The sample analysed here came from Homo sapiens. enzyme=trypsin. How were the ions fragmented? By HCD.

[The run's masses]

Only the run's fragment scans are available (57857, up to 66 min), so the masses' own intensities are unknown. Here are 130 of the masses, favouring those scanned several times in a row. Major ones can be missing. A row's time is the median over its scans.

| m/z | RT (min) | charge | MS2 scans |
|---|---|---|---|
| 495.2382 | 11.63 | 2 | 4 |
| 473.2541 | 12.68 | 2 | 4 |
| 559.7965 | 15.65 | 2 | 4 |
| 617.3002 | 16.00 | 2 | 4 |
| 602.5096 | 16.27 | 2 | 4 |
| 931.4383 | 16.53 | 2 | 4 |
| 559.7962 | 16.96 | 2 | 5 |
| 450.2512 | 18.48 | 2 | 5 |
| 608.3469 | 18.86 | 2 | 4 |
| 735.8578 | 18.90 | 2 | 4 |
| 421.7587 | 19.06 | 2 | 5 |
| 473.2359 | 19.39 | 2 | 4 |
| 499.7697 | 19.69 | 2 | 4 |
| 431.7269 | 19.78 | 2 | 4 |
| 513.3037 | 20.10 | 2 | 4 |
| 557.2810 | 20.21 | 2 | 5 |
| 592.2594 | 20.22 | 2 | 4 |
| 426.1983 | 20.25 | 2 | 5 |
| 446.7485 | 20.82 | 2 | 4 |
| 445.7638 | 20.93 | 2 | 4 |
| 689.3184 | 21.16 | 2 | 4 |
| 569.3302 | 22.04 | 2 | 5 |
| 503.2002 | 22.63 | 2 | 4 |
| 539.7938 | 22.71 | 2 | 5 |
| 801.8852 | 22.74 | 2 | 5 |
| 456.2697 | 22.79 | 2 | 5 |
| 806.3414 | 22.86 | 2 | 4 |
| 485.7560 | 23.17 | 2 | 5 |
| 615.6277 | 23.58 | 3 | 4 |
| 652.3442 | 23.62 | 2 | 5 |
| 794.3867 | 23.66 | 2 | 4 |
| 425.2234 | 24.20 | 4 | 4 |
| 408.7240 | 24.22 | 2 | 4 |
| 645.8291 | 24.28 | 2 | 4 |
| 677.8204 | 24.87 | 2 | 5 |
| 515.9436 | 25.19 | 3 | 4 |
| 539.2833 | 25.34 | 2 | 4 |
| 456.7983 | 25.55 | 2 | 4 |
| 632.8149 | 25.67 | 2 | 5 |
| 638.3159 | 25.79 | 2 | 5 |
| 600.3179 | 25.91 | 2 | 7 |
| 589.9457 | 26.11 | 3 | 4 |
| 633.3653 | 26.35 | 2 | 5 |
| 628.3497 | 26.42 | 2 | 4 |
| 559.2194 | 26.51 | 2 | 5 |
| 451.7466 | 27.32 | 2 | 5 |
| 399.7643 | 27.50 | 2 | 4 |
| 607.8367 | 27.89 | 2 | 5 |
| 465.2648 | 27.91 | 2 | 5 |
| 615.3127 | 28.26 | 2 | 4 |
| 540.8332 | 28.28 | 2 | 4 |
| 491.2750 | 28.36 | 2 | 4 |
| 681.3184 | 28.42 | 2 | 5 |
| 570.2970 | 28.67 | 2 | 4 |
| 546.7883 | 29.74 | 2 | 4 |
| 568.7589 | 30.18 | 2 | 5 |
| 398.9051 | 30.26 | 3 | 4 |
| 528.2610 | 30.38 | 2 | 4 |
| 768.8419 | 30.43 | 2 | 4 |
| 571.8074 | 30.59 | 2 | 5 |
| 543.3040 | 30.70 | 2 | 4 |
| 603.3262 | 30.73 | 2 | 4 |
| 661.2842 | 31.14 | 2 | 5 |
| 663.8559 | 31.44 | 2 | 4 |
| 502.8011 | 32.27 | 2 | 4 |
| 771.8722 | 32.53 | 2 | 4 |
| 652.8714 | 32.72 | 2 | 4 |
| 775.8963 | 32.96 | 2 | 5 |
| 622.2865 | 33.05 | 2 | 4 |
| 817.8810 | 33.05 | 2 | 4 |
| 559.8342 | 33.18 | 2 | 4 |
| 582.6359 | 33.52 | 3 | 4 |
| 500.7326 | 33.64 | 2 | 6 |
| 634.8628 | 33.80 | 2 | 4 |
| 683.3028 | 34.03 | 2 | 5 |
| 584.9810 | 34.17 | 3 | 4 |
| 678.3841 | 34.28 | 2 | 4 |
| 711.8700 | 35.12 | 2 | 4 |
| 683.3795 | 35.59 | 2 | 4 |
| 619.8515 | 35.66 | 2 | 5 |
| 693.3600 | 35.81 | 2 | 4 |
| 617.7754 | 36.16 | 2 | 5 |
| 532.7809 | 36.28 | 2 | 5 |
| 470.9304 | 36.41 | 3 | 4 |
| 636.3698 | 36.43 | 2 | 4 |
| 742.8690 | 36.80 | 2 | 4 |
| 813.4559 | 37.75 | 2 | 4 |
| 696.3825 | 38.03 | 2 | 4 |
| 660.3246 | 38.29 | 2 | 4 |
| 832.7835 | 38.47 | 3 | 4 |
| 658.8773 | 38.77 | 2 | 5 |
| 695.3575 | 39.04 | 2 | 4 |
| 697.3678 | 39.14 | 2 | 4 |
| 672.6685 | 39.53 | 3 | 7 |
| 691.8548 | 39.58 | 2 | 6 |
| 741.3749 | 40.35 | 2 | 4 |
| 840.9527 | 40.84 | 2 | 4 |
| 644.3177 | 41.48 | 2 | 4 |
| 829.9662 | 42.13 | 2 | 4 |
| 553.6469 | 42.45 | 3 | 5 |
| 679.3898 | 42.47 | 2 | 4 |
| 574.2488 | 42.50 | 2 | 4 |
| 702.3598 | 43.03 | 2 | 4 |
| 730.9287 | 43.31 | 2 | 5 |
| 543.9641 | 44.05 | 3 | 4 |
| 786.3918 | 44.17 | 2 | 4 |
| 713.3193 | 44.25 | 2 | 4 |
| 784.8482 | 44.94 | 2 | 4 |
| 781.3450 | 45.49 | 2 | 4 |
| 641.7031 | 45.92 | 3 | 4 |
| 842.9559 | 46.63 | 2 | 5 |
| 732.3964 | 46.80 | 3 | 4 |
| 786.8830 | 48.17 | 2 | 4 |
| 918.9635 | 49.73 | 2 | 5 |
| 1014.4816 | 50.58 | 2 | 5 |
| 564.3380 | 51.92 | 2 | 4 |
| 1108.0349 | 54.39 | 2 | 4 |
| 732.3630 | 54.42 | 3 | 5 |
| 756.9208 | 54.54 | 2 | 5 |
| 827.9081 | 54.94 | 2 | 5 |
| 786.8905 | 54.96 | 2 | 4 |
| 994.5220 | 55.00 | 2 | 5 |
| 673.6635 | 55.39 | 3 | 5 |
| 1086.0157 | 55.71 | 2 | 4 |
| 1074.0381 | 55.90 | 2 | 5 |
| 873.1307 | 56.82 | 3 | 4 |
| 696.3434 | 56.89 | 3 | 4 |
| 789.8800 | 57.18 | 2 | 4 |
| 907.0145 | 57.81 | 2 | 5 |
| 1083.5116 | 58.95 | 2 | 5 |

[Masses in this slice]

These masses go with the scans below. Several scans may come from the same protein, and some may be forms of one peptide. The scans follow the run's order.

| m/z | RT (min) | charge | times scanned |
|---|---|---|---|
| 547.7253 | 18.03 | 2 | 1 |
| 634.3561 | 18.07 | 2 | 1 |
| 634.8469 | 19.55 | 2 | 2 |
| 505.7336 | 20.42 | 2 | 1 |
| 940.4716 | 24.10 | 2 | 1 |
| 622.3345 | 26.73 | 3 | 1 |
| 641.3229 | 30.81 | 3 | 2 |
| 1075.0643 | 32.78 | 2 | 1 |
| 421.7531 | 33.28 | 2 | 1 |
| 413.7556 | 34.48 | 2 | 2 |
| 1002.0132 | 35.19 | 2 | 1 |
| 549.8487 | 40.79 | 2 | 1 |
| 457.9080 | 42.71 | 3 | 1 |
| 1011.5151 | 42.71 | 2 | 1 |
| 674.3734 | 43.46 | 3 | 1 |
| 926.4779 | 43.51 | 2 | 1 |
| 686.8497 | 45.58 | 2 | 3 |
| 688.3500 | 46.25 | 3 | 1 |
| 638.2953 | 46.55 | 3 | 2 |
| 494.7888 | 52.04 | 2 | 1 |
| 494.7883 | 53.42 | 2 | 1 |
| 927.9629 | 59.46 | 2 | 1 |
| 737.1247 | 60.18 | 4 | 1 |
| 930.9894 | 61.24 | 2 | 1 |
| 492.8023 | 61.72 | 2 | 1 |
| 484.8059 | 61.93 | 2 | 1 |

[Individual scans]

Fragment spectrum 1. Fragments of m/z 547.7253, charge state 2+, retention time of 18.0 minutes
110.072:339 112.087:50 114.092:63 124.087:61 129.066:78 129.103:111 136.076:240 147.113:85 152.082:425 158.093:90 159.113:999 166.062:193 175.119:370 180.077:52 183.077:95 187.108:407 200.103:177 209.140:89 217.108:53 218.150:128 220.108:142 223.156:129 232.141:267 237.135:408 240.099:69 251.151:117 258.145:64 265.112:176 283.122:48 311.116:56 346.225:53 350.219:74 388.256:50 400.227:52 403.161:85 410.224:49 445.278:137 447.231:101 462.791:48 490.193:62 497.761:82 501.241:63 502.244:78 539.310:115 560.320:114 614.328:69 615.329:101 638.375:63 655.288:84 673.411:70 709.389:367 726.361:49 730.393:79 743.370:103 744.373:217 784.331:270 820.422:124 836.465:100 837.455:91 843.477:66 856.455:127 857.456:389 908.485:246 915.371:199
Candidate sequences:
1. [Acetyl]-HMEMYADR (prob. 0.70)
Ions assigned: 152.082: a1+ | 175.119: y1+ | 110.072: imm(H) | 784.331: y6+ | 136.076: imm(Y) | 915.371: y7+ | 158.093: y1-NH3+ | 655.288: y5+ | 311.116: b2+ | 180.077: b1+ | 112.087: imm(R-NH3) | 283.122: a2+

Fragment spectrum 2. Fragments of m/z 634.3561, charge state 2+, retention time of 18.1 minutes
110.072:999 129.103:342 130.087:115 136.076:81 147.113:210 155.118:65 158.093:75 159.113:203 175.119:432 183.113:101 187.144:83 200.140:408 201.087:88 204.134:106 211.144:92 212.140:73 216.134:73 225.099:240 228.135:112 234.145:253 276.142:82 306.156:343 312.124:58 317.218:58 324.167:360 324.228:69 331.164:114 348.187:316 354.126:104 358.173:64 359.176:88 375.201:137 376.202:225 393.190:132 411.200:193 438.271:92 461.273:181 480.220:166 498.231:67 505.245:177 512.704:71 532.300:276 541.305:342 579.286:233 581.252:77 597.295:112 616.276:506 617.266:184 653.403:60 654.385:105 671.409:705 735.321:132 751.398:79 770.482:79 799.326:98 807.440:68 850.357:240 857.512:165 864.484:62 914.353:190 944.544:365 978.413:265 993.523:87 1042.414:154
Candidate sequences:
1. SVHSSVPLLNSK (prob. 0.99)
Ions assigned: 110.072: imm(H) | 671.409: y6+ | 200.140: internal LN-CO | 944.544: y9+ | 324.167: b3+ | 306.156: b3-H2O+ | 541.305: y10++ | 129.103: y1-H2O+ | 348.187: y3+ | 532.300: y10-H2O++ | 234.145: y2+ | 225.099: internal HS | 579.286: b6-H2O+ | 147.113: y1+ | 159.113: a2+ | 411.200: b4+ | 461.273: y4+ | 480.220: b5-H2O+ | 857.512: y8+ | 393.190: b4-H2O+ | 130.087: y1-NH3+ | 331.164: y3-NH3+ | 228.135: internal LN | 597.295: b6+ | 654.385: y6-NH3+ | 211.144: internal PL | 438.271: internal PLLN | 770.482: y7+ | 216.134: y2-H2O+ | 324.228: internal PLL | 807.440: b8+ | 498.231: b5+ | 653.403: y6-H2O+

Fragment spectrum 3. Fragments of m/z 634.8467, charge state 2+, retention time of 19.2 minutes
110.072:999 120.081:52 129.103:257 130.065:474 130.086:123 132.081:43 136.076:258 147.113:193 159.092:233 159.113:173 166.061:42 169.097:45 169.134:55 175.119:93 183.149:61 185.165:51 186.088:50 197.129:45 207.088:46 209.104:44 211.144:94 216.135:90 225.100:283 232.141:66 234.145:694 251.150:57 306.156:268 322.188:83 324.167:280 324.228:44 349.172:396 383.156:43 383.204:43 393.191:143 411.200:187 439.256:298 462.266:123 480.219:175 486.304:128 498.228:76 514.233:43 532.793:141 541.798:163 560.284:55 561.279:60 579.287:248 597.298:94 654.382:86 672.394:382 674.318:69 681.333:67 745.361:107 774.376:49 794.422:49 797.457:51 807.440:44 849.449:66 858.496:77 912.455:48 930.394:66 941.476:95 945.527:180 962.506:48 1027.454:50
Compared with scan 2, this peptide measures about 0.98 Da heavier. The peaks in common include that scan's b3+, b4+, b5+, b6+, b8+, y1+ and y2+. Moved by the same mass, divided by the ion's charge: scan 2's y3+ to 349.172, y6+ to 672.394, y8+ to 858.496, y9+ to 945.527, y10++ to 541.798.
Candidate sequences:
1. SVHSSVPLLN[Deamidated]SK (prob. 0.99)
Ions assigned: 110.072: imm(H) | 234.145: y2+ | 349.172: y3+ | 672.394: y6+ | 439.256: internal PLLN[Deamidated] | 225.100: internal HS | 324.167: b3+ | 306.156: b3-H2O+ | 129.103: y1-H2O+ | 579.287: b6-H2O+ | 147.113: y1+ | 411.200: b4+ | 945.527: y9+ | 480.219: b5-H2O+ | 159.113: a2+ | 541.798: y10++ | 393.191: b4-H2O+ | 532.793: y10-H2O++ | 130.086: y1-NH3+ | 597.298: b6+ | 211.144: internal PL | 216.135: y2-H2O+ | 654.382: y6-H2O+ | 858.496: y8+ | 498.228: b5+ | 183.149: internal PL-CO | 169.134: internal VP-CO | 207.088: internal HS-H2O | 169.097: b2-H2O+ | 197.129: internal VP | 324.228: internal PLL | 807.440: b8+ | 383.204: a4+

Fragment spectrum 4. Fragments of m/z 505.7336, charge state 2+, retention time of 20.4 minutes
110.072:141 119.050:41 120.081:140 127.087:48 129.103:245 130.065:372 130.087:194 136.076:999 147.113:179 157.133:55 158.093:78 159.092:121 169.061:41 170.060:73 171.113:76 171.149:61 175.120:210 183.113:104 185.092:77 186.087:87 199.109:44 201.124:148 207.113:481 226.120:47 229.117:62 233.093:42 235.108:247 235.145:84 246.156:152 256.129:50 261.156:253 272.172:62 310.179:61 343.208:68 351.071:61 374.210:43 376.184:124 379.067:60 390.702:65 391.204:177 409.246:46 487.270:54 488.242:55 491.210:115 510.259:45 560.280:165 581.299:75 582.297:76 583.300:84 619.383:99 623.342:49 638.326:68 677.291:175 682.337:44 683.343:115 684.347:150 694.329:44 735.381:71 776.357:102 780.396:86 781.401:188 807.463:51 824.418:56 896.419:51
Candidate sequences:
1. AYVWDN[Deamidated]NK (prob. 0.95)
2. AYVWDNN[Deamidated]K (prob. 0.05)
The fragments leave the site open.
Ions assigned (first sequence): 136.076: imm(Y) | 207.113: a2+ | 261.156: y2+ | 235.108: b2+ | 129.103: y1-H2O+ | 130.087: y1-NH3+ | 147.113: y1+ | 677.291: y5+ | 376.184: y3+ | 159.092: imm(W) | 491.210: y4+ | 776.357: y6+

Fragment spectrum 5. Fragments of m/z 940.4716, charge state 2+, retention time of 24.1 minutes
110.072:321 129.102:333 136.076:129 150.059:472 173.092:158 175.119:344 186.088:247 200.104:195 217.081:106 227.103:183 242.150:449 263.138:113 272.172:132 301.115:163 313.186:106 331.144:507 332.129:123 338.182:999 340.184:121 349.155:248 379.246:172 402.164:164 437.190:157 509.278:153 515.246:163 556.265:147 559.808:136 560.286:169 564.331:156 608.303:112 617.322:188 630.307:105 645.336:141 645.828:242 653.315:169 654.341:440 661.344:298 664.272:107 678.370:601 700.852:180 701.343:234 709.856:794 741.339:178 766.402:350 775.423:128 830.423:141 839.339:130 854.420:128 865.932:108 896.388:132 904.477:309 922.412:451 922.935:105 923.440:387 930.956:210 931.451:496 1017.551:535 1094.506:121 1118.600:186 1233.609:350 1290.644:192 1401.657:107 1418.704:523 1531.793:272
Candidate sequences:
1. KIHNANPELTDGQIQAM (prob. 0.99)
Ions assigned: 709.856: b13++ | 678.370: b6+ | 1017.551: b9+ | 1418.704: b13+ | 331.144: y3-H2O+ | 150.059: y1+ | 242.150: internal QI | 766.402: b14++ | 110.072: imm(H) | 661.344: b6-NH3+ | 1531.793: b14+ | 349.155: y3+ | 186.088: internal NA | 645.828: b12++ | 701.343: b13-NH3++ | 200.104: internal QA | 1290.644: b12+ | 617.322: b11++ | 1118.600: b10+ | 227.103: internal PE | 700.852: b13-H2O++ | 379.246: b3+ | 402.164: internal TDGQ | 301.115: internal DGQ | 437.190: internal HNAN | 564.331: b5+ | 509.278: b9++ | 556.265: internal PELTD | 830.423: b15++ | 559.808: b10++ | 775.423: b7+ | 332.129: y3-NH3+ | 313.186: internal IQA | 217.081: internal TD

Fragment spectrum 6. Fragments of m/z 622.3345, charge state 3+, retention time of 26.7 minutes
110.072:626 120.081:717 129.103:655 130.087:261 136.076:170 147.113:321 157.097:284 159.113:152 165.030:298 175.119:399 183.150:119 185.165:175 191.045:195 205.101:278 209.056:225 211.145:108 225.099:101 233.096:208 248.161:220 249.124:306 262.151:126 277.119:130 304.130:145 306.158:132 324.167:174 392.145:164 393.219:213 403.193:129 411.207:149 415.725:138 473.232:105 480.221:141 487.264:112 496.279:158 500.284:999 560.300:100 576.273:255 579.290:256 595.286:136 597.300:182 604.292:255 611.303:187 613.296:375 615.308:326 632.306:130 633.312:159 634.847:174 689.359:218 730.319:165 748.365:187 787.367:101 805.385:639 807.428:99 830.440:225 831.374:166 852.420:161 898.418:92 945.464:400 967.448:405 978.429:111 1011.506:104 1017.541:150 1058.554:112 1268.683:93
Against scan 3, this peptide measures about 596.30 Da heavier. The peaks in common include that scan's b3+, b6+ and b8+. Moved by the same mass: scan 3's y2+ to 830.440 (y7+ here), y3+ to 945.464 (y8+ here), y6+ to 1268.683 (y11+ here).
Candidate sequences:
1. SVHSSVPLLN[Deamidated]SKDPIDR (prob. 0.99)
Ions assigned: 500.284: y4+ | 110.072: imm(H) | 945.464: y8+ | 175.119: y1+ | 615.308: y5+ | 579.290: b6-H2O+ | 830.440: y7+ | 597.300: b6+ | 324.167: b3+ | 634.847: y11++ | 159.113: a2+ | 1017.541: b10-H2O+ | 480.221: b5-H2O+ | 415.725: y7++ | 306.158: b3-H2O+ | 1058.554: y9+ | 473.232: y8++ | 560.300: y15+++ | 807.428: b8+ | 1268.683: y11+

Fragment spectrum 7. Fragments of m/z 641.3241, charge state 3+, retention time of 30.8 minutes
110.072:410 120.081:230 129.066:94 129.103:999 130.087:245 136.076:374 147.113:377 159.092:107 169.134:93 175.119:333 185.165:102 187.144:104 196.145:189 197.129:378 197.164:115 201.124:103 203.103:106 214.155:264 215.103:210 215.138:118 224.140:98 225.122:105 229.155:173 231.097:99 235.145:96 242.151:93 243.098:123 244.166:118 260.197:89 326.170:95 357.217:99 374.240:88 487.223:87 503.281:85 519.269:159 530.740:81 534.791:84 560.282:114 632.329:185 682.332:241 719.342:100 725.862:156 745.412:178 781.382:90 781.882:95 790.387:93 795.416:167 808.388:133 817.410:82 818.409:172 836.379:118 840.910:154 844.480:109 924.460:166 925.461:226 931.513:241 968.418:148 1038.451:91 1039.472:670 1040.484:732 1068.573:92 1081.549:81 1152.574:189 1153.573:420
Candidate sequences:
1. QLTEED[Dehydrated]GVHSVIEENIK (prob. 0.65)
2. QLTEE[Dehydrated]DGVHSVIEENIK (prob. 0.20)
The fragments leave the site open.
Ions assigned (first sequence): 129.103: y1-H2O+ | 110.072: imm(H) | 147.113: y1+ | 214.155: a2+ | 130.087: y1-NH3+ | 931.513: y8+ | 632.329: y5+ | 745.412: y6+ | 725.862: y13++ | 840.910: y15++ | 836.379: b8-H2O+ | 844.480: y7+ | 225.122: b2-NH3+ | 357.217: y3-NH3+ | 224.140: b2-H2O+ | 326.170: b3-NH3+ | 781.882: y14-H2O++ M+1 | 790.387: y14++ | 242.151: b2+ | 1068.573: y9+ | 781.382: y14-H2O++ | 260.197: y2+ | 374.240: y3+ | 487.223: b9-H2O++ | 503.281: y4+ | 534.791: y9++ | 530.740: b10-H2O++

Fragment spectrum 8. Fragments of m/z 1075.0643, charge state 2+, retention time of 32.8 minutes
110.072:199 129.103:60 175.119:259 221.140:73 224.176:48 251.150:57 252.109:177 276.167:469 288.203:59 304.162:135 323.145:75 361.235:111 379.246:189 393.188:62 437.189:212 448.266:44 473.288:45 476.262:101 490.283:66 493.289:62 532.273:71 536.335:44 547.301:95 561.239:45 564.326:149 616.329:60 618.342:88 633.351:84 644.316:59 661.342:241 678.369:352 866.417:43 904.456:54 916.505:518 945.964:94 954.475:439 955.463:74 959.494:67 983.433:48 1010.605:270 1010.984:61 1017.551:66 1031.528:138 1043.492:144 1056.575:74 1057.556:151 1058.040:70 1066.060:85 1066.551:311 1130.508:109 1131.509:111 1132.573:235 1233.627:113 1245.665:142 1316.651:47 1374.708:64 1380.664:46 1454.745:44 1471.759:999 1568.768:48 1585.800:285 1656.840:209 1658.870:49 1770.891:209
Against scan 5, the neutral mass is about 269.19 Da heavier. The peaks in common include scan 5's b3+, b5+, b6+ and b9+. Shifted by that mass: that scan's y3+ to 618.342 (y5+ here).
Candidate sequences:
1. KIHNANPELTDGQIQAMLR (prob. 0.99)
Ions assigned: 1471.759: y13+ | 916.505: y8+ | 954.475: y17++ | 678.369: b6+ | 1066.551: p-NH3++ | 1585.800: y14+ | 175.119: y1+ | 661.342: b6-NH3+ | 1132.573: y10+ | 437.189: internal HNAN | 1770.891: y16+ | 1656.840: y15+ | 110.072: imm(H) | 379.246: b3+ | 252.109: internal HN | 564.326: b5+ | 1245.665: y11+ | 1031.528: y9+ | 1233.627: b11+ | 361.235: b3-H2O+ | 476.262: b4-NH3+ | 547.301: b5-NH3+ | 945.964: y17-NH3++ | 618.342: y5+ | 1066.060: p-H2O++ | 323.145: internal HNA | 1017.551: b9+ | 490.283: y4+ | 1374.708: y12+ | 493.289: b4+ | 288.203: y2+ | 251.150: internal IH | 1568.768: y14-NH3+ | 224.176: b2-H2O+ | 536.335: a5+ | 1454.745: y13-NH3+

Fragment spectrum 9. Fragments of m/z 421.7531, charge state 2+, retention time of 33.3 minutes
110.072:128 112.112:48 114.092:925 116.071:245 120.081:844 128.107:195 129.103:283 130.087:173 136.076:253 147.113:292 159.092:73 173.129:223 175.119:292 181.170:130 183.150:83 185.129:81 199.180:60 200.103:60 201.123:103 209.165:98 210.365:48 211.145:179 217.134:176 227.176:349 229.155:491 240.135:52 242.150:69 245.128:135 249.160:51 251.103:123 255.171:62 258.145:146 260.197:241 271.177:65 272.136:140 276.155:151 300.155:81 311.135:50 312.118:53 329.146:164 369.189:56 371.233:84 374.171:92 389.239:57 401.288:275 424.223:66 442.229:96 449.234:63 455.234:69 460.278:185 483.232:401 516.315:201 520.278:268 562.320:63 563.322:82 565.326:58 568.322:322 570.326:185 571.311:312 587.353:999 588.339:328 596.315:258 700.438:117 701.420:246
Candidate sequences:
1. [Acetyl]-VLQAELK (prob. 0.85)
Ions assigned: 114.092: a1+ | 227.176: a2+ | 588.339: y5+ | 571.311: y5-NH3+ | 147.113: y1+ | 129.103: y1-H2O+ | 701.420: y6+ | 260.197: y2+ | 460.278: y4+ | 570.326: y5-H2O+ | 130.087: y1-NH3+ | 329.146: internal QAE | 442.229: internal LQAE | 371.233: y3-H2O+ | 255.171: b2+ | 389.239: y3+ | 311.135: internal QAE-H2O

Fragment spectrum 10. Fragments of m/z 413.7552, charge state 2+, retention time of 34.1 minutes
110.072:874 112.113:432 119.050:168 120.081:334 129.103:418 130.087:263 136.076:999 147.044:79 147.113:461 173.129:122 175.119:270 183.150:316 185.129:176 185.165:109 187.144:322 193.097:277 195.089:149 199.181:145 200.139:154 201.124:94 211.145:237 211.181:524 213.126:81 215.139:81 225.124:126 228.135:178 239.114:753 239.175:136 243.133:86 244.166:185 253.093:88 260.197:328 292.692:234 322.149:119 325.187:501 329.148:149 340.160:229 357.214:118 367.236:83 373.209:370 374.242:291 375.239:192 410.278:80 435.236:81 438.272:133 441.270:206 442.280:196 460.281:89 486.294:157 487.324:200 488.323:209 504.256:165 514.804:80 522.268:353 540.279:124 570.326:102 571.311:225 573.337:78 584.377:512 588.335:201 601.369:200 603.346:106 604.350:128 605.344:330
Compared with scan 9, the neutral mass is about 16.00 Da lighter. Shared peaks include scan 9's y1+, y2+, y4+ and y5+. Moved by the same mass: that scan's b2+ to 239.175.
Candidate sequences:
1. [Delta:H(2)C(2)]-VLQAELK (prob. 0.85)
Ions assigned: 211.181: a2+ | 147.113: y1+ | 129.103: y1-H2O+ | 260.197: y2+ | 130.087: y1-NH3+ | 571.311: y5-NH3+ | 588.335: y5+ | 239.175: b2+ | 438.272: b4+ | 570.326: y5-H2O+ | 460.281: y4+ | 367.236: b3+ | 410.278: a4+

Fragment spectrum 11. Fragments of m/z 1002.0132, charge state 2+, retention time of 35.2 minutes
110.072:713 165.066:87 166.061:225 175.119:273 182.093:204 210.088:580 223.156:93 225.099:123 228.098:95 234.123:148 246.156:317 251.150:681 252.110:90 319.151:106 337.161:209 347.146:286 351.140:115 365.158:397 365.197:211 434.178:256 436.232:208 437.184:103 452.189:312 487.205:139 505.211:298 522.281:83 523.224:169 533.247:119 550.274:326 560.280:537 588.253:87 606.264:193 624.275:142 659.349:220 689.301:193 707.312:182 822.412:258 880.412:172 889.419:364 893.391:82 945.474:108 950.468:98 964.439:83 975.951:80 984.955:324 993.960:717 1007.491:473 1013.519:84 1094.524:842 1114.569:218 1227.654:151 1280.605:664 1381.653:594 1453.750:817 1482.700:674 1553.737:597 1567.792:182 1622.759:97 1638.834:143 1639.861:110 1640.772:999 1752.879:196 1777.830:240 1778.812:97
Candidate sequences:
1. IHNANPELTD[Dehydrated]GQIQAMLR (prob. 0.70)
2. IHNANPELT[Dehydrated]DGQIQAMLR (prob. 0.10)
The fragments leave the site open.
Ions assigned (first sequence): 1453.750: y13+ | 110.072: imm(H) | 251.150: b2+ | 550.274: b5+ | 175.119: y1+ | 1114.569: y10+ | 365.197: b3+ | 436.232: b4+ | 1752.879: y16+ | 1567.792: y14+ | 1227.654: y11+ | 1638.834: y15+ | 533.247: b5-NH3+ | 945.474: y17++ | 223.156: a2+ | 1013.519: y9+ | 522.281: a5+

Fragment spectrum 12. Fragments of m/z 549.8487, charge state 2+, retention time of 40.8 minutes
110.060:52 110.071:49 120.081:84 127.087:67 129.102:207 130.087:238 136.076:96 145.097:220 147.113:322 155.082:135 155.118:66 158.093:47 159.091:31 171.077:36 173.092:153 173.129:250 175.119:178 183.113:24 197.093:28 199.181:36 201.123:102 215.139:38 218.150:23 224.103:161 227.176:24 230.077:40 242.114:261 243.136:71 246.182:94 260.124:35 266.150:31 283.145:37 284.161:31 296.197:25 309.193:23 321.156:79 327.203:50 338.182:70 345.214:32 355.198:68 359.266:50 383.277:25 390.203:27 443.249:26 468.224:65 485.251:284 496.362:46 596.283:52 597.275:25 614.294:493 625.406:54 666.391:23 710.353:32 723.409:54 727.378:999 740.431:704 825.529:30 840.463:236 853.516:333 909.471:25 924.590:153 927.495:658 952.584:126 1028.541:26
Candidate sequences:
1. RLLLEDLVK (prob. 0.99)
Ions assigned: 740.431: b6+ | 853.516: b7+ | 147.113: y1+ | 130.087: y1-NH3+ | 129.102: y1-H2O+ | 924.590: a8+ | 952.584: b8+ | 246.182: y2+ | 625.406: b5+ | 723.409: b6-NH3+ | 359.266: y3+ | 496.362: b4+ | 383.277: b3+
Likely co-fragmented peptide: ATSILEFYR [z=2] - 173.092: b2+ | 175.119: y1+ | 260.124: b3+ | 338.182: y2+ | 485.251: y3+ | 614.294: y4+ | 727.378: y5+ | 840.463: y6+ | 927.495: y7+ | 1028.541: y8+

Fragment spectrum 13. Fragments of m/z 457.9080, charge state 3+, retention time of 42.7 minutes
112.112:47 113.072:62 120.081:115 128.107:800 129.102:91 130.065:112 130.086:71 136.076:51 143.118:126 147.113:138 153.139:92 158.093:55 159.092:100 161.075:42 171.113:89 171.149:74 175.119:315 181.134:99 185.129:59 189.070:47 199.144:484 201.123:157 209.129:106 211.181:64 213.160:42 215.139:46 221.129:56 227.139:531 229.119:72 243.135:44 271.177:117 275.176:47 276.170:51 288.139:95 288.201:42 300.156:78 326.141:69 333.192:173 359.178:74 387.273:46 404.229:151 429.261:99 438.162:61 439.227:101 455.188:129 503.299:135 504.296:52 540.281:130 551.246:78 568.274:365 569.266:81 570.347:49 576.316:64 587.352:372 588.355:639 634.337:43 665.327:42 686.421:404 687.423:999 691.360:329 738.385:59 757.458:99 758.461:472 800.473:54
Candidate sequences:
1. LPGGNEIGMVAWK (prob. 0.99)
Ions assigned: 568.274: b6+ | 691.360: y6+ | 333.192: y2+ | 404.229: y3+ | 147.113: y1+ | 503.299: y4+ | 540.281: a6+ | 439.227: b5+ | 159.092: imm(W) | 129.102: y1-H2O+ | 551.246: b6-NH3+ | 130.086: y1-NH3+ | 738.385: b8+ | 634.337: y5+

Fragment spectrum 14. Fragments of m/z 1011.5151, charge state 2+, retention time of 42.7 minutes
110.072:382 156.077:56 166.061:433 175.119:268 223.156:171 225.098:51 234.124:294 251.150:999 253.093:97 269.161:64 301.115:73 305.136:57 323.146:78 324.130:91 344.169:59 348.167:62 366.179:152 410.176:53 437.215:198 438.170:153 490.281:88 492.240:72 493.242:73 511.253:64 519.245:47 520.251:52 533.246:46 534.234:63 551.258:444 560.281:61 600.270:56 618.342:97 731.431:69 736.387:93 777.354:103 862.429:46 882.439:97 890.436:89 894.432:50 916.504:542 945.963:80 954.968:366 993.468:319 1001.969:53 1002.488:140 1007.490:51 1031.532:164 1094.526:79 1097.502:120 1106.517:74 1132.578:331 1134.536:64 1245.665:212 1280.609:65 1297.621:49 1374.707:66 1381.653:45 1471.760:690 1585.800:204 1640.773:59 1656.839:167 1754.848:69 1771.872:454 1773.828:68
Compared with scan 8, this peptide measures about 127.10 Da lighter. Shared peaks include that scan's y8+, y9+, y10+, y11+, y12+, y13+, y14+ and y15+. Moved by the same mass: that scan's b6+ to 551.258 (b5+ here), b9+ to 890.436 (b8+ here), b11+ to 1106.517 (b10+ here).
Candidate sequences:
1. IHN[Deamidated]ANPELTDGQIQAMLR (prob. 0.99)
Ions assigned: 251.150: b2+ | 1471.760: y13+ | 916.504: y8+ | 1771.872: y16+ | 551.258: b5+ | 110.072: imm(H) | 954.968: y17++ | 1132.578: y10+ | 175.119: y1+ | 1245.665: y11+ | 1585.800: y14+ | 437.215: b4+ | 223.156: a2+ | 1656.839: y15+ | 1031.532: y9+ | 366.179: b3+ | 777.354: b7+ | 618.342: y5+ | 253.093: internal HN[Deamidated] | 736.387: y13++ | 324.130: internal HN[Deamidated]A | 890.436: b8+ | 490.281: y4+ | 945.963: y17-H2O++ | 1106.517: b10+ | 301.115: internal N[Deamidated]AN | 1754.848: y16-NH3+ | 731.431: y6+ | 1374.707: y12+ | 534.234: b5-NH3+ | 348.167: b3-H2O+ | 225.098: internal HN[Deamidated]-CO | 533.246: b5-H2O+

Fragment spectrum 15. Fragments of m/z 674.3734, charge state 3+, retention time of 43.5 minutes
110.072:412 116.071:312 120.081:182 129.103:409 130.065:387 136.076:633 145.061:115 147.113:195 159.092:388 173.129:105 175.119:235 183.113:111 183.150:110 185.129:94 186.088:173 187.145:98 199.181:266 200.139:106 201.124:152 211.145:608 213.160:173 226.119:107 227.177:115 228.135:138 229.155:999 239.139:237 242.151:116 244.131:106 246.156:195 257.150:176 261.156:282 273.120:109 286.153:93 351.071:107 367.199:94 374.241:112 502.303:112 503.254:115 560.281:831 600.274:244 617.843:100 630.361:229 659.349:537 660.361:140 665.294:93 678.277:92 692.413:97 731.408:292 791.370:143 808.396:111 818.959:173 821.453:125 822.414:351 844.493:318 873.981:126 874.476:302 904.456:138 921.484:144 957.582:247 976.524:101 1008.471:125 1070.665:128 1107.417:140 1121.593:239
Candidate sequences:
1. [Acetyl]-TIQVENSHLILTGAGALNK (prob. 0.85)
Ions assigned: 229.155: a2+ | 110.072: imm(H) | 129.103: y1-H2O+ | 844.493: y9+ | 116.071: a1+ | 874.476: y17-NH3++ | 731.408: y8+ | 261.156: y2+ | 957.582: y10+ | 239.139: b2-H2O+ | 630.361: y7+ | 147.113: y1+ | 257.150: b2+ | 186.088: internal GAG | 818.959: y16++ | 1070.665: y11+ | 873.981: y17-H2O++ | 242.151: internal GAL | 374.241: y3+ | 502.303: y5+ | 244.131: y2-NH3+ | 367.199: b3-H2O+

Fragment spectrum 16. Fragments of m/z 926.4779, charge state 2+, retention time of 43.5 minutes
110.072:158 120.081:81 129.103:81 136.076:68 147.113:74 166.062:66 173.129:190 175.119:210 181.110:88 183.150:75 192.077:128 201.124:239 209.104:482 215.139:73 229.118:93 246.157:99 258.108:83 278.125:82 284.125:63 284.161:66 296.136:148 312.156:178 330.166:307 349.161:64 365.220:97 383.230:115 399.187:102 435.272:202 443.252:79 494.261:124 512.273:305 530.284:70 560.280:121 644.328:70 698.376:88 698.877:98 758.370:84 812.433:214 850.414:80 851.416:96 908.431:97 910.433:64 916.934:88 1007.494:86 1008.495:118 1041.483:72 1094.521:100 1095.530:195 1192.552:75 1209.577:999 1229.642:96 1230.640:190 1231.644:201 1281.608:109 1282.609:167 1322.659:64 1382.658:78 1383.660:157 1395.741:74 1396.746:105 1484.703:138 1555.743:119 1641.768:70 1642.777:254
Candidate sequences:
1. TVELSIPADPANLD[Dehydrated]SEAK (prob. 0.35)
2. TVELSIPADPANLDS[Dehydrated]EAK (prob. 0.30)
3. TVELSIPADPANLDSE[Dehydrated]AK (prob. 0.15)
4. TVELSIPAD[Dehydrated]PANLDSEAK (prob. 0.05)
The fragments leave the site open.
Ions assigned (first sequence): 1209.577: y12+ | 330.166: b3+ | 512.273: b5-H2O+ | 201.124: b2+ | 173.129: a2+ | 312.156: b3-H2O+ | 1094.521: y11-H2O+ | 758.370: y7+ | 129.103: y1-H2O+ | 443.252: b4+ | 1192.552: y12-NH3+ | 147.113: y1+ | 1041.483: y10+ | 530.284: b5+ | 644.328: y6+ | 1322.659: y13+ | 284.125: internal PAD

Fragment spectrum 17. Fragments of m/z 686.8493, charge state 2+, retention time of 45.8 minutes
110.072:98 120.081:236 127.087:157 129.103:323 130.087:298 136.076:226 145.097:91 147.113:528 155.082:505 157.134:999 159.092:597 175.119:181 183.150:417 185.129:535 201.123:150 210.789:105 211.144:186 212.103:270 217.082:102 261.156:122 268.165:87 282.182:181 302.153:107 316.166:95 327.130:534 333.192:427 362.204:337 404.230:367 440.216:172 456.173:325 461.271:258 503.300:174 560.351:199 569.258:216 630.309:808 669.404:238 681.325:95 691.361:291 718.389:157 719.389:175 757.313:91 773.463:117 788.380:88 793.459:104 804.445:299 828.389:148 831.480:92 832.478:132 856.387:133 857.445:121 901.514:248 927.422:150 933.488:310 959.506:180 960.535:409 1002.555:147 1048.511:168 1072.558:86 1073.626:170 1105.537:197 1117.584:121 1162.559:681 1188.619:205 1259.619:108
Relative to scan 13, this peptide measures about 0.98 Da heavier. The peaks in common include scan 13's y1+, y2+, y3+, y4+ and y6+. Shifted by that mass: scan 13's b5+ to 440.216, b6+ to 569.258.
Candidate sequences:
1. LPGGN[Deamidated]EIGMVAWK (prob. 0.99)
Ions assigned: 630.309: y12++ | 1162.559: y11+ | 159.092: imm(W) | 327.130: internal PGGN[Deamidated] | 147.113: y1+ | 155.082: internal PG | 333.192: y2+ | 183.150: a2+ | 404.230: y3+ | 456.173: internal PGGN[Deamidated]E | 129.103: y1-H2O+ | 933.488: y8+ | 804.445: y7+ | 130.087: y1-NH3+ | 691.361: y6+ | 212.103: internal PGG | 569.258: b6+ | 1105.537: y10+ | 211.144: b2+ | 503.300: y4+ | 440.216: b5+ | 1048.511: y9+ | 127.087: internal PG-CO | 1259.619: y12+ | 302.153: internal IGM | 316.166: y2-NH3+ | 268.165: b3+

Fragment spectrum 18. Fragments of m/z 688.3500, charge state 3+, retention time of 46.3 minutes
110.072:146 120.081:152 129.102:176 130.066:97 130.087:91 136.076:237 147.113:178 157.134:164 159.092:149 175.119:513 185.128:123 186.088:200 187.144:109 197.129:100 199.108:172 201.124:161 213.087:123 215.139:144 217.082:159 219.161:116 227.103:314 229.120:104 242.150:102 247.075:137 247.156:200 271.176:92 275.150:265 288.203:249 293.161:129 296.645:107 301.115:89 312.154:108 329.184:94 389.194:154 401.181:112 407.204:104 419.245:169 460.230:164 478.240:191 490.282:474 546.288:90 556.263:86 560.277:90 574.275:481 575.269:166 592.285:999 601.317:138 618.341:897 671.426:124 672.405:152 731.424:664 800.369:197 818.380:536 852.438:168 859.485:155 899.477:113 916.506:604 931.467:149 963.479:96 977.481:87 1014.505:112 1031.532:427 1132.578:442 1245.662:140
Against scan 14, the neutral mass is about 41.01 Da heavier. Recurring here: that scan's y1+, y4+, y5+, y6+, y8+, y9+, y10+ and y11+. Shifted by that mass: that scan's b5+ to 592.285, b7+ to 818.380, b8+ to 931.467.
Candidate sequences:
1. [Acetyl]-IHNANPELTDGQIQAMLR (prob. 0.90)
Ions assigned: 592.285: b5+ | 618.341: y5+ | 731.424: y6+ | 916.506: y8+ | 818.380: b7+ | 175.119: y1+ | 574.275: b10++ | 490.282: y4+ | 1132.578: y10+ | 1031.532: y9+ | 227.103: internal PE | 275.150: b2-H2O+ | 288.203: y2+ | 186.088: internal NA | 800.369: b7-H2O+ | 478.240: b4+ | 199.108: internal PE-CO | 419.245: y3+ | 460.230: b4-H2O+ | 217.082: internal TD | 859.485: y7+ | 389.194: b3-H2O+ | 931.467: b8+ | 110.072: imm(H) | 215.139: internal LT | 1245.662: y11+ | 601.317: y5-NH3+ | 293.161: b2+ | 899.477: y8-NH3+ | 1014.505: b9-H2O+ | 401.181: b7-NH3++ | 187.144: internal LT-CO | 296.645: b5++ | 407.204: b3+ | 242.150: internal QI | 197.129: internal LT-H2O | 271.176: y2-NH3+ | 301.115: internal DGQ | 556.263: internal PELTD

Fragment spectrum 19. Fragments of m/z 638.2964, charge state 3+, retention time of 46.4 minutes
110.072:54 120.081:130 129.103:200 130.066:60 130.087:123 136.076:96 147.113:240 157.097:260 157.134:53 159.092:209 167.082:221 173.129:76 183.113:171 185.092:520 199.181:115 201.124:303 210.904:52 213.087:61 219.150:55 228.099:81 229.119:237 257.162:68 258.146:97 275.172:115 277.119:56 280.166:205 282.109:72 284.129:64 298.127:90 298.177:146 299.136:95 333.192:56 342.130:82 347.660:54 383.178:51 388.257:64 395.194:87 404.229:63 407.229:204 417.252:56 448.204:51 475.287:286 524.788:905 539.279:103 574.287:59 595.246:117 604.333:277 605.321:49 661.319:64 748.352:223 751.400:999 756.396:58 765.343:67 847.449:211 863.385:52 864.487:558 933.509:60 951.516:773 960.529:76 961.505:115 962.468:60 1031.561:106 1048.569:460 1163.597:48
Candidate sequences:
1. [Acetyl]-HMFHVAWVDPEDPYK (prob. 0.45)
Ions assigned: 147.113: y1+ | 748.352: y6+ | 159.092: imm(W) | 407.229: y3+ | 129.103: y1-H2O+ | 120.081: imm(F) | 130.087: y1-NH3+ | 595.246: b4+ | 136.076: imm(Y) | 298.127: b4++ | 765.343: b6+ | 110.072: imm(H) | 347.660: b5++ | 863.385: y7+ | 383.178: b6++

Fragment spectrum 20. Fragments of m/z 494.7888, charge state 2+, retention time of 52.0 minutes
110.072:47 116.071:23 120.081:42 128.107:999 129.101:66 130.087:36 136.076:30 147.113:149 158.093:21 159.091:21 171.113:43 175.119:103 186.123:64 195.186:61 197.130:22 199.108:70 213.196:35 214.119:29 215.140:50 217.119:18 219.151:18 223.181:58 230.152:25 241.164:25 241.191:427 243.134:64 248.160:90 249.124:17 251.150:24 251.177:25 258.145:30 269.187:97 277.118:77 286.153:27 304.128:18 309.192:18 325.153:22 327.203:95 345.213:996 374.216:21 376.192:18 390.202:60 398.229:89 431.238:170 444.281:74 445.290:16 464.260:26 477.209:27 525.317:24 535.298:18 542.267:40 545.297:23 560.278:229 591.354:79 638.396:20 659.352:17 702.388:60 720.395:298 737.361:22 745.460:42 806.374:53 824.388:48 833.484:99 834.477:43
Candidate sequences:
1. [Acetyl]-IIEFVPTK (prob. 0.90)
Ions assigned: 128.107: a1+ | 345.213: y3+ | 241.191: a2+ | 720.395: y6+ | 147.113: y1+ | 833.484: y7+ | 269.187: b2+ | 327.203: y3-H2O+ | 248.160: y2+ | 398.229: b3+ | 591.354: y5+ | 277.118: internal EF | 444.281: y4+ | 199.108: internal PT | 129.101: y1-H2O+ | 243.134: internal IE | 702.388: y6-H2O+ | 390.202: internal IEF | 215.140: internal IE-CO | 171.113: internal PT-CO | 120.081: imm(F) | 130.087: y1-NH3+ | 251.177: b2-H2O+ | 230.152: y2-H2O+ | 545.297: b4+ | 197.130: internal VP | 249.124: internal EF-CO

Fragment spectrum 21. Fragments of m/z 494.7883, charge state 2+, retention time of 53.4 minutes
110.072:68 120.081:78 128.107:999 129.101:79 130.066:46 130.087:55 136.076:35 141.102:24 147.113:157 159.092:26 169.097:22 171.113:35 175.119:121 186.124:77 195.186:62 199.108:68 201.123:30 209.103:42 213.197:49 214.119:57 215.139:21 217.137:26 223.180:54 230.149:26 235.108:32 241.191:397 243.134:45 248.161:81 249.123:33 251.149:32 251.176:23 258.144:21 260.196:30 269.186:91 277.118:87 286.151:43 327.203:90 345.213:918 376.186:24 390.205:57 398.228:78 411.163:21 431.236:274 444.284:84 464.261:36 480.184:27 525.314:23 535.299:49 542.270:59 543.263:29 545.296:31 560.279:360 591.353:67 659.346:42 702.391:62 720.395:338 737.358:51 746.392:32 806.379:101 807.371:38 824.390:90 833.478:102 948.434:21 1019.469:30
The same precursor as scan 20. Recurring here: that scan's b4+, y1+, y2+, y3+, y4+, y5+, y6+ and y7+.
Candidate sequences:
1. [Acetyl]-IIEFVPTK (prob. 0.90)
Ions assigned: 128.107: a1+ | 345.213: y3+ | 241.191: a2+ | 720.395: y6+ | 147.113: y1+ | 833.478: y7+ | 269.186: b2+ | 327.203: y3-H2O+ | 277.118: internal EF | 444.284: y4+ | 248.161: y2+ | 129.101: y1-H2O+ | 120.081: imm(F) | 398.228: b3+ | 199.108: internal PT | 591.353: y5+ | 390.205: internal IEF | 130.087: y1-NH3+ | 243.134: internal IE | 171.113: internal PT-CO | 249.123: internal EF-CO | 545.296: b4+ | 230.149: y2-H2O+ | 376.186: internal EFV | 251.176: b2-H2O+ | 215.139: internal IE-CO

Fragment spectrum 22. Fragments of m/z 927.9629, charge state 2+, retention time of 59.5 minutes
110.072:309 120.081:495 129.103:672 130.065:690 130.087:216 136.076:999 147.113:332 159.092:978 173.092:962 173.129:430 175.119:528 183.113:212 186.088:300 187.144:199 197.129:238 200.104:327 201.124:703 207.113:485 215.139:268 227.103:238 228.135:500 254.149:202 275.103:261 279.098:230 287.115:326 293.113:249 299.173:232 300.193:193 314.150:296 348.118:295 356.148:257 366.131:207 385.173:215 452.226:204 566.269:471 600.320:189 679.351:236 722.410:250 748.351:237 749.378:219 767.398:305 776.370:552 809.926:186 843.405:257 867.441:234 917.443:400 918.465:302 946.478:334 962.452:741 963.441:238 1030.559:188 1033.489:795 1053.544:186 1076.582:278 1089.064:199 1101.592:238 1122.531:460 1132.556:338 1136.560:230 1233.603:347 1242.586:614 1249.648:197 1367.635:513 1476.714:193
Candidate sequences:
1. SLVQANPEVAMDSIIHM (prob. 0.55)
Ions assigned: 201.124: b2+ | 1242.586: y11+ | 173.129: a2+ | 287.115: y2+ | 110.072: imm(H) | 183.113: b2-H2O+ | 300.193: b3+ | 600.320: y5+

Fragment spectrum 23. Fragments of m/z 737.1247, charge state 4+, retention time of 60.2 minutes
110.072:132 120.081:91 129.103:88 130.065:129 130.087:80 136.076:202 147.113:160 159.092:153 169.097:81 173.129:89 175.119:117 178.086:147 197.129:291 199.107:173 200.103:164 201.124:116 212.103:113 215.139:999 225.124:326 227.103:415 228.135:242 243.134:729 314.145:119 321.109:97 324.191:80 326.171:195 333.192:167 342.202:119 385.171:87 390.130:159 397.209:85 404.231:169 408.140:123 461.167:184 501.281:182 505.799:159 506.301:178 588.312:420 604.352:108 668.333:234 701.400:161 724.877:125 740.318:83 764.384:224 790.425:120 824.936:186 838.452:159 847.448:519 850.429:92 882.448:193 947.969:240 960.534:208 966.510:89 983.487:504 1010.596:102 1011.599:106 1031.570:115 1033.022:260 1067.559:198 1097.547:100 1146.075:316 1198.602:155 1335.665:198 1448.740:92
Candidate sequences:
1. [Acetyl]-SLVQANPEVAMDSIIHMTQHISPTQR (prob. 0.75)
Ions assigned: 215.139: a2+ | 243.134: b2+ | 983.487: y17++ | 588.312: y5+ | 227.103: internal PE | 225.124: b2-H2O+ | 1146.075: y20++ | 1033.022: y18++ | 228.135: internal VQ | 947.969: y16++ | 668.333: y11++ | 764.384: y20+++ | 1067.559: y9+ | 1335.665: y11+ | 326.171: internal PEV | 882.448: y15++ | 824.936: y14++ | 501.281: y4+ | 199.107: internal PT | 404.231: y3+ | 200.103: internal QA | 701.400: y6+ | 838.452: y7+ | 1198.602: y10+ | 110.072: imm(H) | 724.877: y12++ | 314.145: internal QAN | 342.202: b3+ | 175.119: y1+ | 201.124: internal SI | 212.103: internal NP | 1097.547: y19++ | 1448.740: y12+ | 173.129: internal SI-CO | 966.510: y8+ | 397.209: internal PEVA | 324.191: b3-H2O+

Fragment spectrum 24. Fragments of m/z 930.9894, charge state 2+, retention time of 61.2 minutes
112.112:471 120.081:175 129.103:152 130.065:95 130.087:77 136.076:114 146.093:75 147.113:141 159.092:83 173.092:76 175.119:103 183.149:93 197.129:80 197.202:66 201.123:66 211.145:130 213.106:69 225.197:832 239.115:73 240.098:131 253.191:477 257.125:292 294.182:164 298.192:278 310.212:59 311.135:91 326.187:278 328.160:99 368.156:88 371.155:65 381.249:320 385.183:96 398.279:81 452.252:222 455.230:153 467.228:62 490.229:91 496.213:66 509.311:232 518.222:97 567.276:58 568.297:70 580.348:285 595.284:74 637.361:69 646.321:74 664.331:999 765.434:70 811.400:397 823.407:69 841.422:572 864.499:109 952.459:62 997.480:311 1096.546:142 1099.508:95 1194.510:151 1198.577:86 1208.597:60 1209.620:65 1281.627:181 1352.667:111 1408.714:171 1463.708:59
Candidate sequences:
1. [Delta:H(2)C(2)]-IIQQAGQVWFPDSAFK (prob. 0.90)
Ions assigned: 664.331: y6+ | 225.197: a2+ | 253.191: b2+ | 112.112: a1+ | 811.400: y7+ | 381.249: b3+ | 997.480: y8+ | 257.125: internal QQ | 580.348: b5+ | 509.311: b4+ | 452.252: y4+ | 1281.627: y11+ | 120.081: imm(F) | 294.182: y2+ | 129.103: y1-H2O+ | 1096.546: y9+ | 147.113: y1+ | 1352.667: y12+ | 864.499: b8+ | 328.160: internal QQA | 518.222: internal PDSAF | 385.183: internal QQAG | 159.092: imm(W) | 130.087: y1-NH3+ | 646.321: y6-H2O+ | 765.434: b7+ | 637.361: b6+ | 371.155: internal PDSA | 1463.708: y13-NH3+ | 567.276: y5+

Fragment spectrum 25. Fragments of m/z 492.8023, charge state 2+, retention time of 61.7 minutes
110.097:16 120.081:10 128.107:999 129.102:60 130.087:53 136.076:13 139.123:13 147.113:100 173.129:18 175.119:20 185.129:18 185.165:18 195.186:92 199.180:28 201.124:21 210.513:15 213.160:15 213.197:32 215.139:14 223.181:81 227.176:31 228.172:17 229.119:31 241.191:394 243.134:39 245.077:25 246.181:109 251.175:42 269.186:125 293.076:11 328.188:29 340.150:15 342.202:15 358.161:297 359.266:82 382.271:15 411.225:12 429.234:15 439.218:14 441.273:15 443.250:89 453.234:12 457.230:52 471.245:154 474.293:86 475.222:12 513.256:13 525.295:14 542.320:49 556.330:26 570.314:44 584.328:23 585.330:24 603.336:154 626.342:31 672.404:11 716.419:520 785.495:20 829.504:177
Against scan 12, this peptide measures about 114.09 Da lighter. Recurring here: that scan's y1+, y2+ and y3+. Shifted by that mass: that scan's b3+ to 269.186 (b2+ here), b4+ to 382.271 (b3+ here), b6+ to 626.342 (b5+ here).
Candidate sequences:
1. [Acetyl]-LLLEDLVK (prob. 0.85)
Ions assigned: 128.107: a1+ | 716.419: y6+ | 241.191: a2+ | 358.161: internal LED | 829.504: y7+ | 603.336: y5+ | 471.245: internal LLED | 269.186: b2+ | 246.181: y2+ | 147.113: y1+ | 474.293: y4+ | 359.266: y3+ | 129.102: y1-H2O+ | 130.087: y1-NH3+ | 457.230: internal EDLV | 251.175: b2-H2O+ | 243.134: internal LE | 227.176: internal LL | 229.119: internal DL | 626.342: b5+ | 328.188: internal DLV | 199.180: internal LL-CO | 245.077: internal ED | 585.330: y5-H2O+ | 201.124: internal DL-CO | 185.165: internal LV-CO | 228.172: y2-H2O+ | 340.150: internal LED-H2O | 213.160: internal LV | 382.271: b3+ | 215.139: internal LE-CO

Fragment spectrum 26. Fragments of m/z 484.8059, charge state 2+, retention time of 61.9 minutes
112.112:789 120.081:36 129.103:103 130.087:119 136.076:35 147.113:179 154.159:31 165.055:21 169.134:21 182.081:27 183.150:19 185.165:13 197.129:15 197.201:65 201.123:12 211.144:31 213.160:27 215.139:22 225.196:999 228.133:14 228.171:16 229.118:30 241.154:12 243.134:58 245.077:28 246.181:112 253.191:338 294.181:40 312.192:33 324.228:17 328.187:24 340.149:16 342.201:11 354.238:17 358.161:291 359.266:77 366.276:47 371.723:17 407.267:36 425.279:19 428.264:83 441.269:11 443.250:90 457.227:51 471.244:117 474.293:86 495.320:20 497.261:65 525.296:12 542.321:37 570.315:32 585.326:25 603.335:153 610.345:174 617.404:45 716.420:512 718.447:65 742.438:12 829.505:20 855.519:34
Against scan 25, this peptide measures about 15.99 Da lighter. Shared peaks include scan 25's y1+, y2+, y3+, y4+, y5+, y6+ and y7+. Shifted by that mass: that scan's b2+ to 253.191, b3+ to 366.276, b5+ to 610.345.
Candidate sequences:
1. [Delta:H(2)C(2)]-LLLEDLVK (prob. 0.85)
Ions assigned: 225.196: a2+ | 112.112: a1+ | 716.420: y6+ | 253.191: b2+ | 358.161: internal LED | 147.113: y1+ | 610.345: b5+ | 603.335: y5+ | 130.087: y1-NH3+ | 471.244: internal LLED | 246.181: y2+ | 129.103: y1-H2O+ | 474.293: y4+ | 359.266: y3+ | 243.134: internal LE | 457.227: internal EDLV | 366.276: b3+ | 229.118: internal DL | 245.077: internal ED | 213.160: internal LV | 585.326: y5-H2O+ | 328.187: internal DLV | 215.139: internal LE-CO | 829.505: y7+ | 495.320: b4+ | 340.149: internal LED-H2O | 228.171: y2-H2O+ | 185.165: internal LV-CO | 201.123: internal DL-CO

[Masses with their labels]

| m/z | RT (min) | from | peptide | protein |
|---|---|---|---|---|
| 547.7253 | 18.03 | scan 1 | [Acetyl]-HMEMYADR (uncertain) | ACACA, if the peptide is right |
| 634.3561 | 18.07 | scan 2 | SVHSSVPLLNSK | ACACA |
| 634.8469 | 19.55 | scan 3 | SVHSSVPLLN[Deamidated]SK | ACACA |
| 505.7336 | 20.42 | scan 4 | AYVWDN[Deamidated]NK (site uncertain) | ACACA |
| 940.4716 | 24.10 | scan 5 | KIHNANPELTDGQIQAM | ACACA |
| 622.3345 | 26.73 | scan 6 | SVHSSVPLLN[Deamidated]SKDPIDR | ACACA |
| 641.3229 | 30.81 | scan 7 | QLTEED[Dehydrated]GVHSVIEENIK (site uncertain) | ACACA |
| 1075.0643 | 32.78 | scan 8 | KIHNANPELTDGQIQAMLR | ACACA |
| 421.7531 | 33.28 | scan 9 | [Acetyl]-VLQAELK | ACACA |
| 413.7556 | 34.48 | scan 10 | [Delta:H(2)C(2)]-VLQAELK | ACACA |
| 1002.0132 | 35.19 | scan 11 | IHNANPELTD[Dehydrated]GQIQAMLR (uncertain) | ACACA, if the peptide is right |
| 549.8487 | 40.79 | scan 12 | RLLLEDLVK | ACACA |
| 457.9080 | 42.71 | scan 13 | LPGGNEIGMVAWK | ACACA |
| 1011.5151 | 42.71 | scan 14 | IHN[Deamidated]ANPELTDGQIQAMLR | ACACA |
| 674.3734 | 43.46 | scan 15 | [Acetyl]-TIQVENSHLILTGAGALNK | ACACA |
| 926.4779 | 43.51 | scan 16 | TVELSIPADPANLD[Dehydrated]SEAK (site uncertain) | ACACA |
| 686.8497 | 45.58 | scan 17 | LPGGN[Deamidated]EIGMVAWK | ACACA |
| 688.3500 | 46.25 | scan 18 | [Acetyl]-IHNANPELTDGQIQAMLR | ACACA |
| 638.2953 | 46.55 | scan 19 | [Acetyl]-HMFHVAWVDPEDPYK (only a guess) | ACACA, if the peptide is right |
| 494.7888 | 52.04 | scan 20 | [Acetyl]-IIEFVPTK | ACACA |
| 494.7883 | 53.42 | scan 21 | [Acetyl]-IIEFVPTK | ACACA |
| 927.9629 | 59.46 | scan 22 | SLVQANPEVAMDSIIHM (uncertain) | ACACA, if the peptide is right |
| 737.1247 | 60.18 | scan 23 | [Acetyl]-SLVQANPEVAMDSIIHMTQHISPTQR (uncertain) | ACACA, if the peptide is right |
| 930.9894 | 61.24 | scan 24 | [Delta:H(2)C(2)]-IIQQAGQVWFPDSAFK | ACACA |
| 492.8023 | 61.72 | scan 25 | [Acetyl]-LLLEDLVK | ACACA |
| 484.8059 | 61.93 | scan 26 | [Delta:H(2)C(2)]-LLLEDLVK | ACACA |

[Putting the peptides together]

- Scans 2, 3, 4, 5, 6, 7, 8, 9, 10, 12, 13, 14, 15, 16, 17, 18, 20, 21, 24, 25 and 26: 15 peptides of Acetyl-CoA carboxylase 1 (ACACA, Q13085). These scans cover residues 1508-1514, 1651-1663, 1838-1856, 1905-1929, 1992-2025, 2221-2229, 2231-2249, 2261-2268 and 2277-2293 of its 2346 residues. Scans 1, 11, 19, 22 and 23 may belong here too.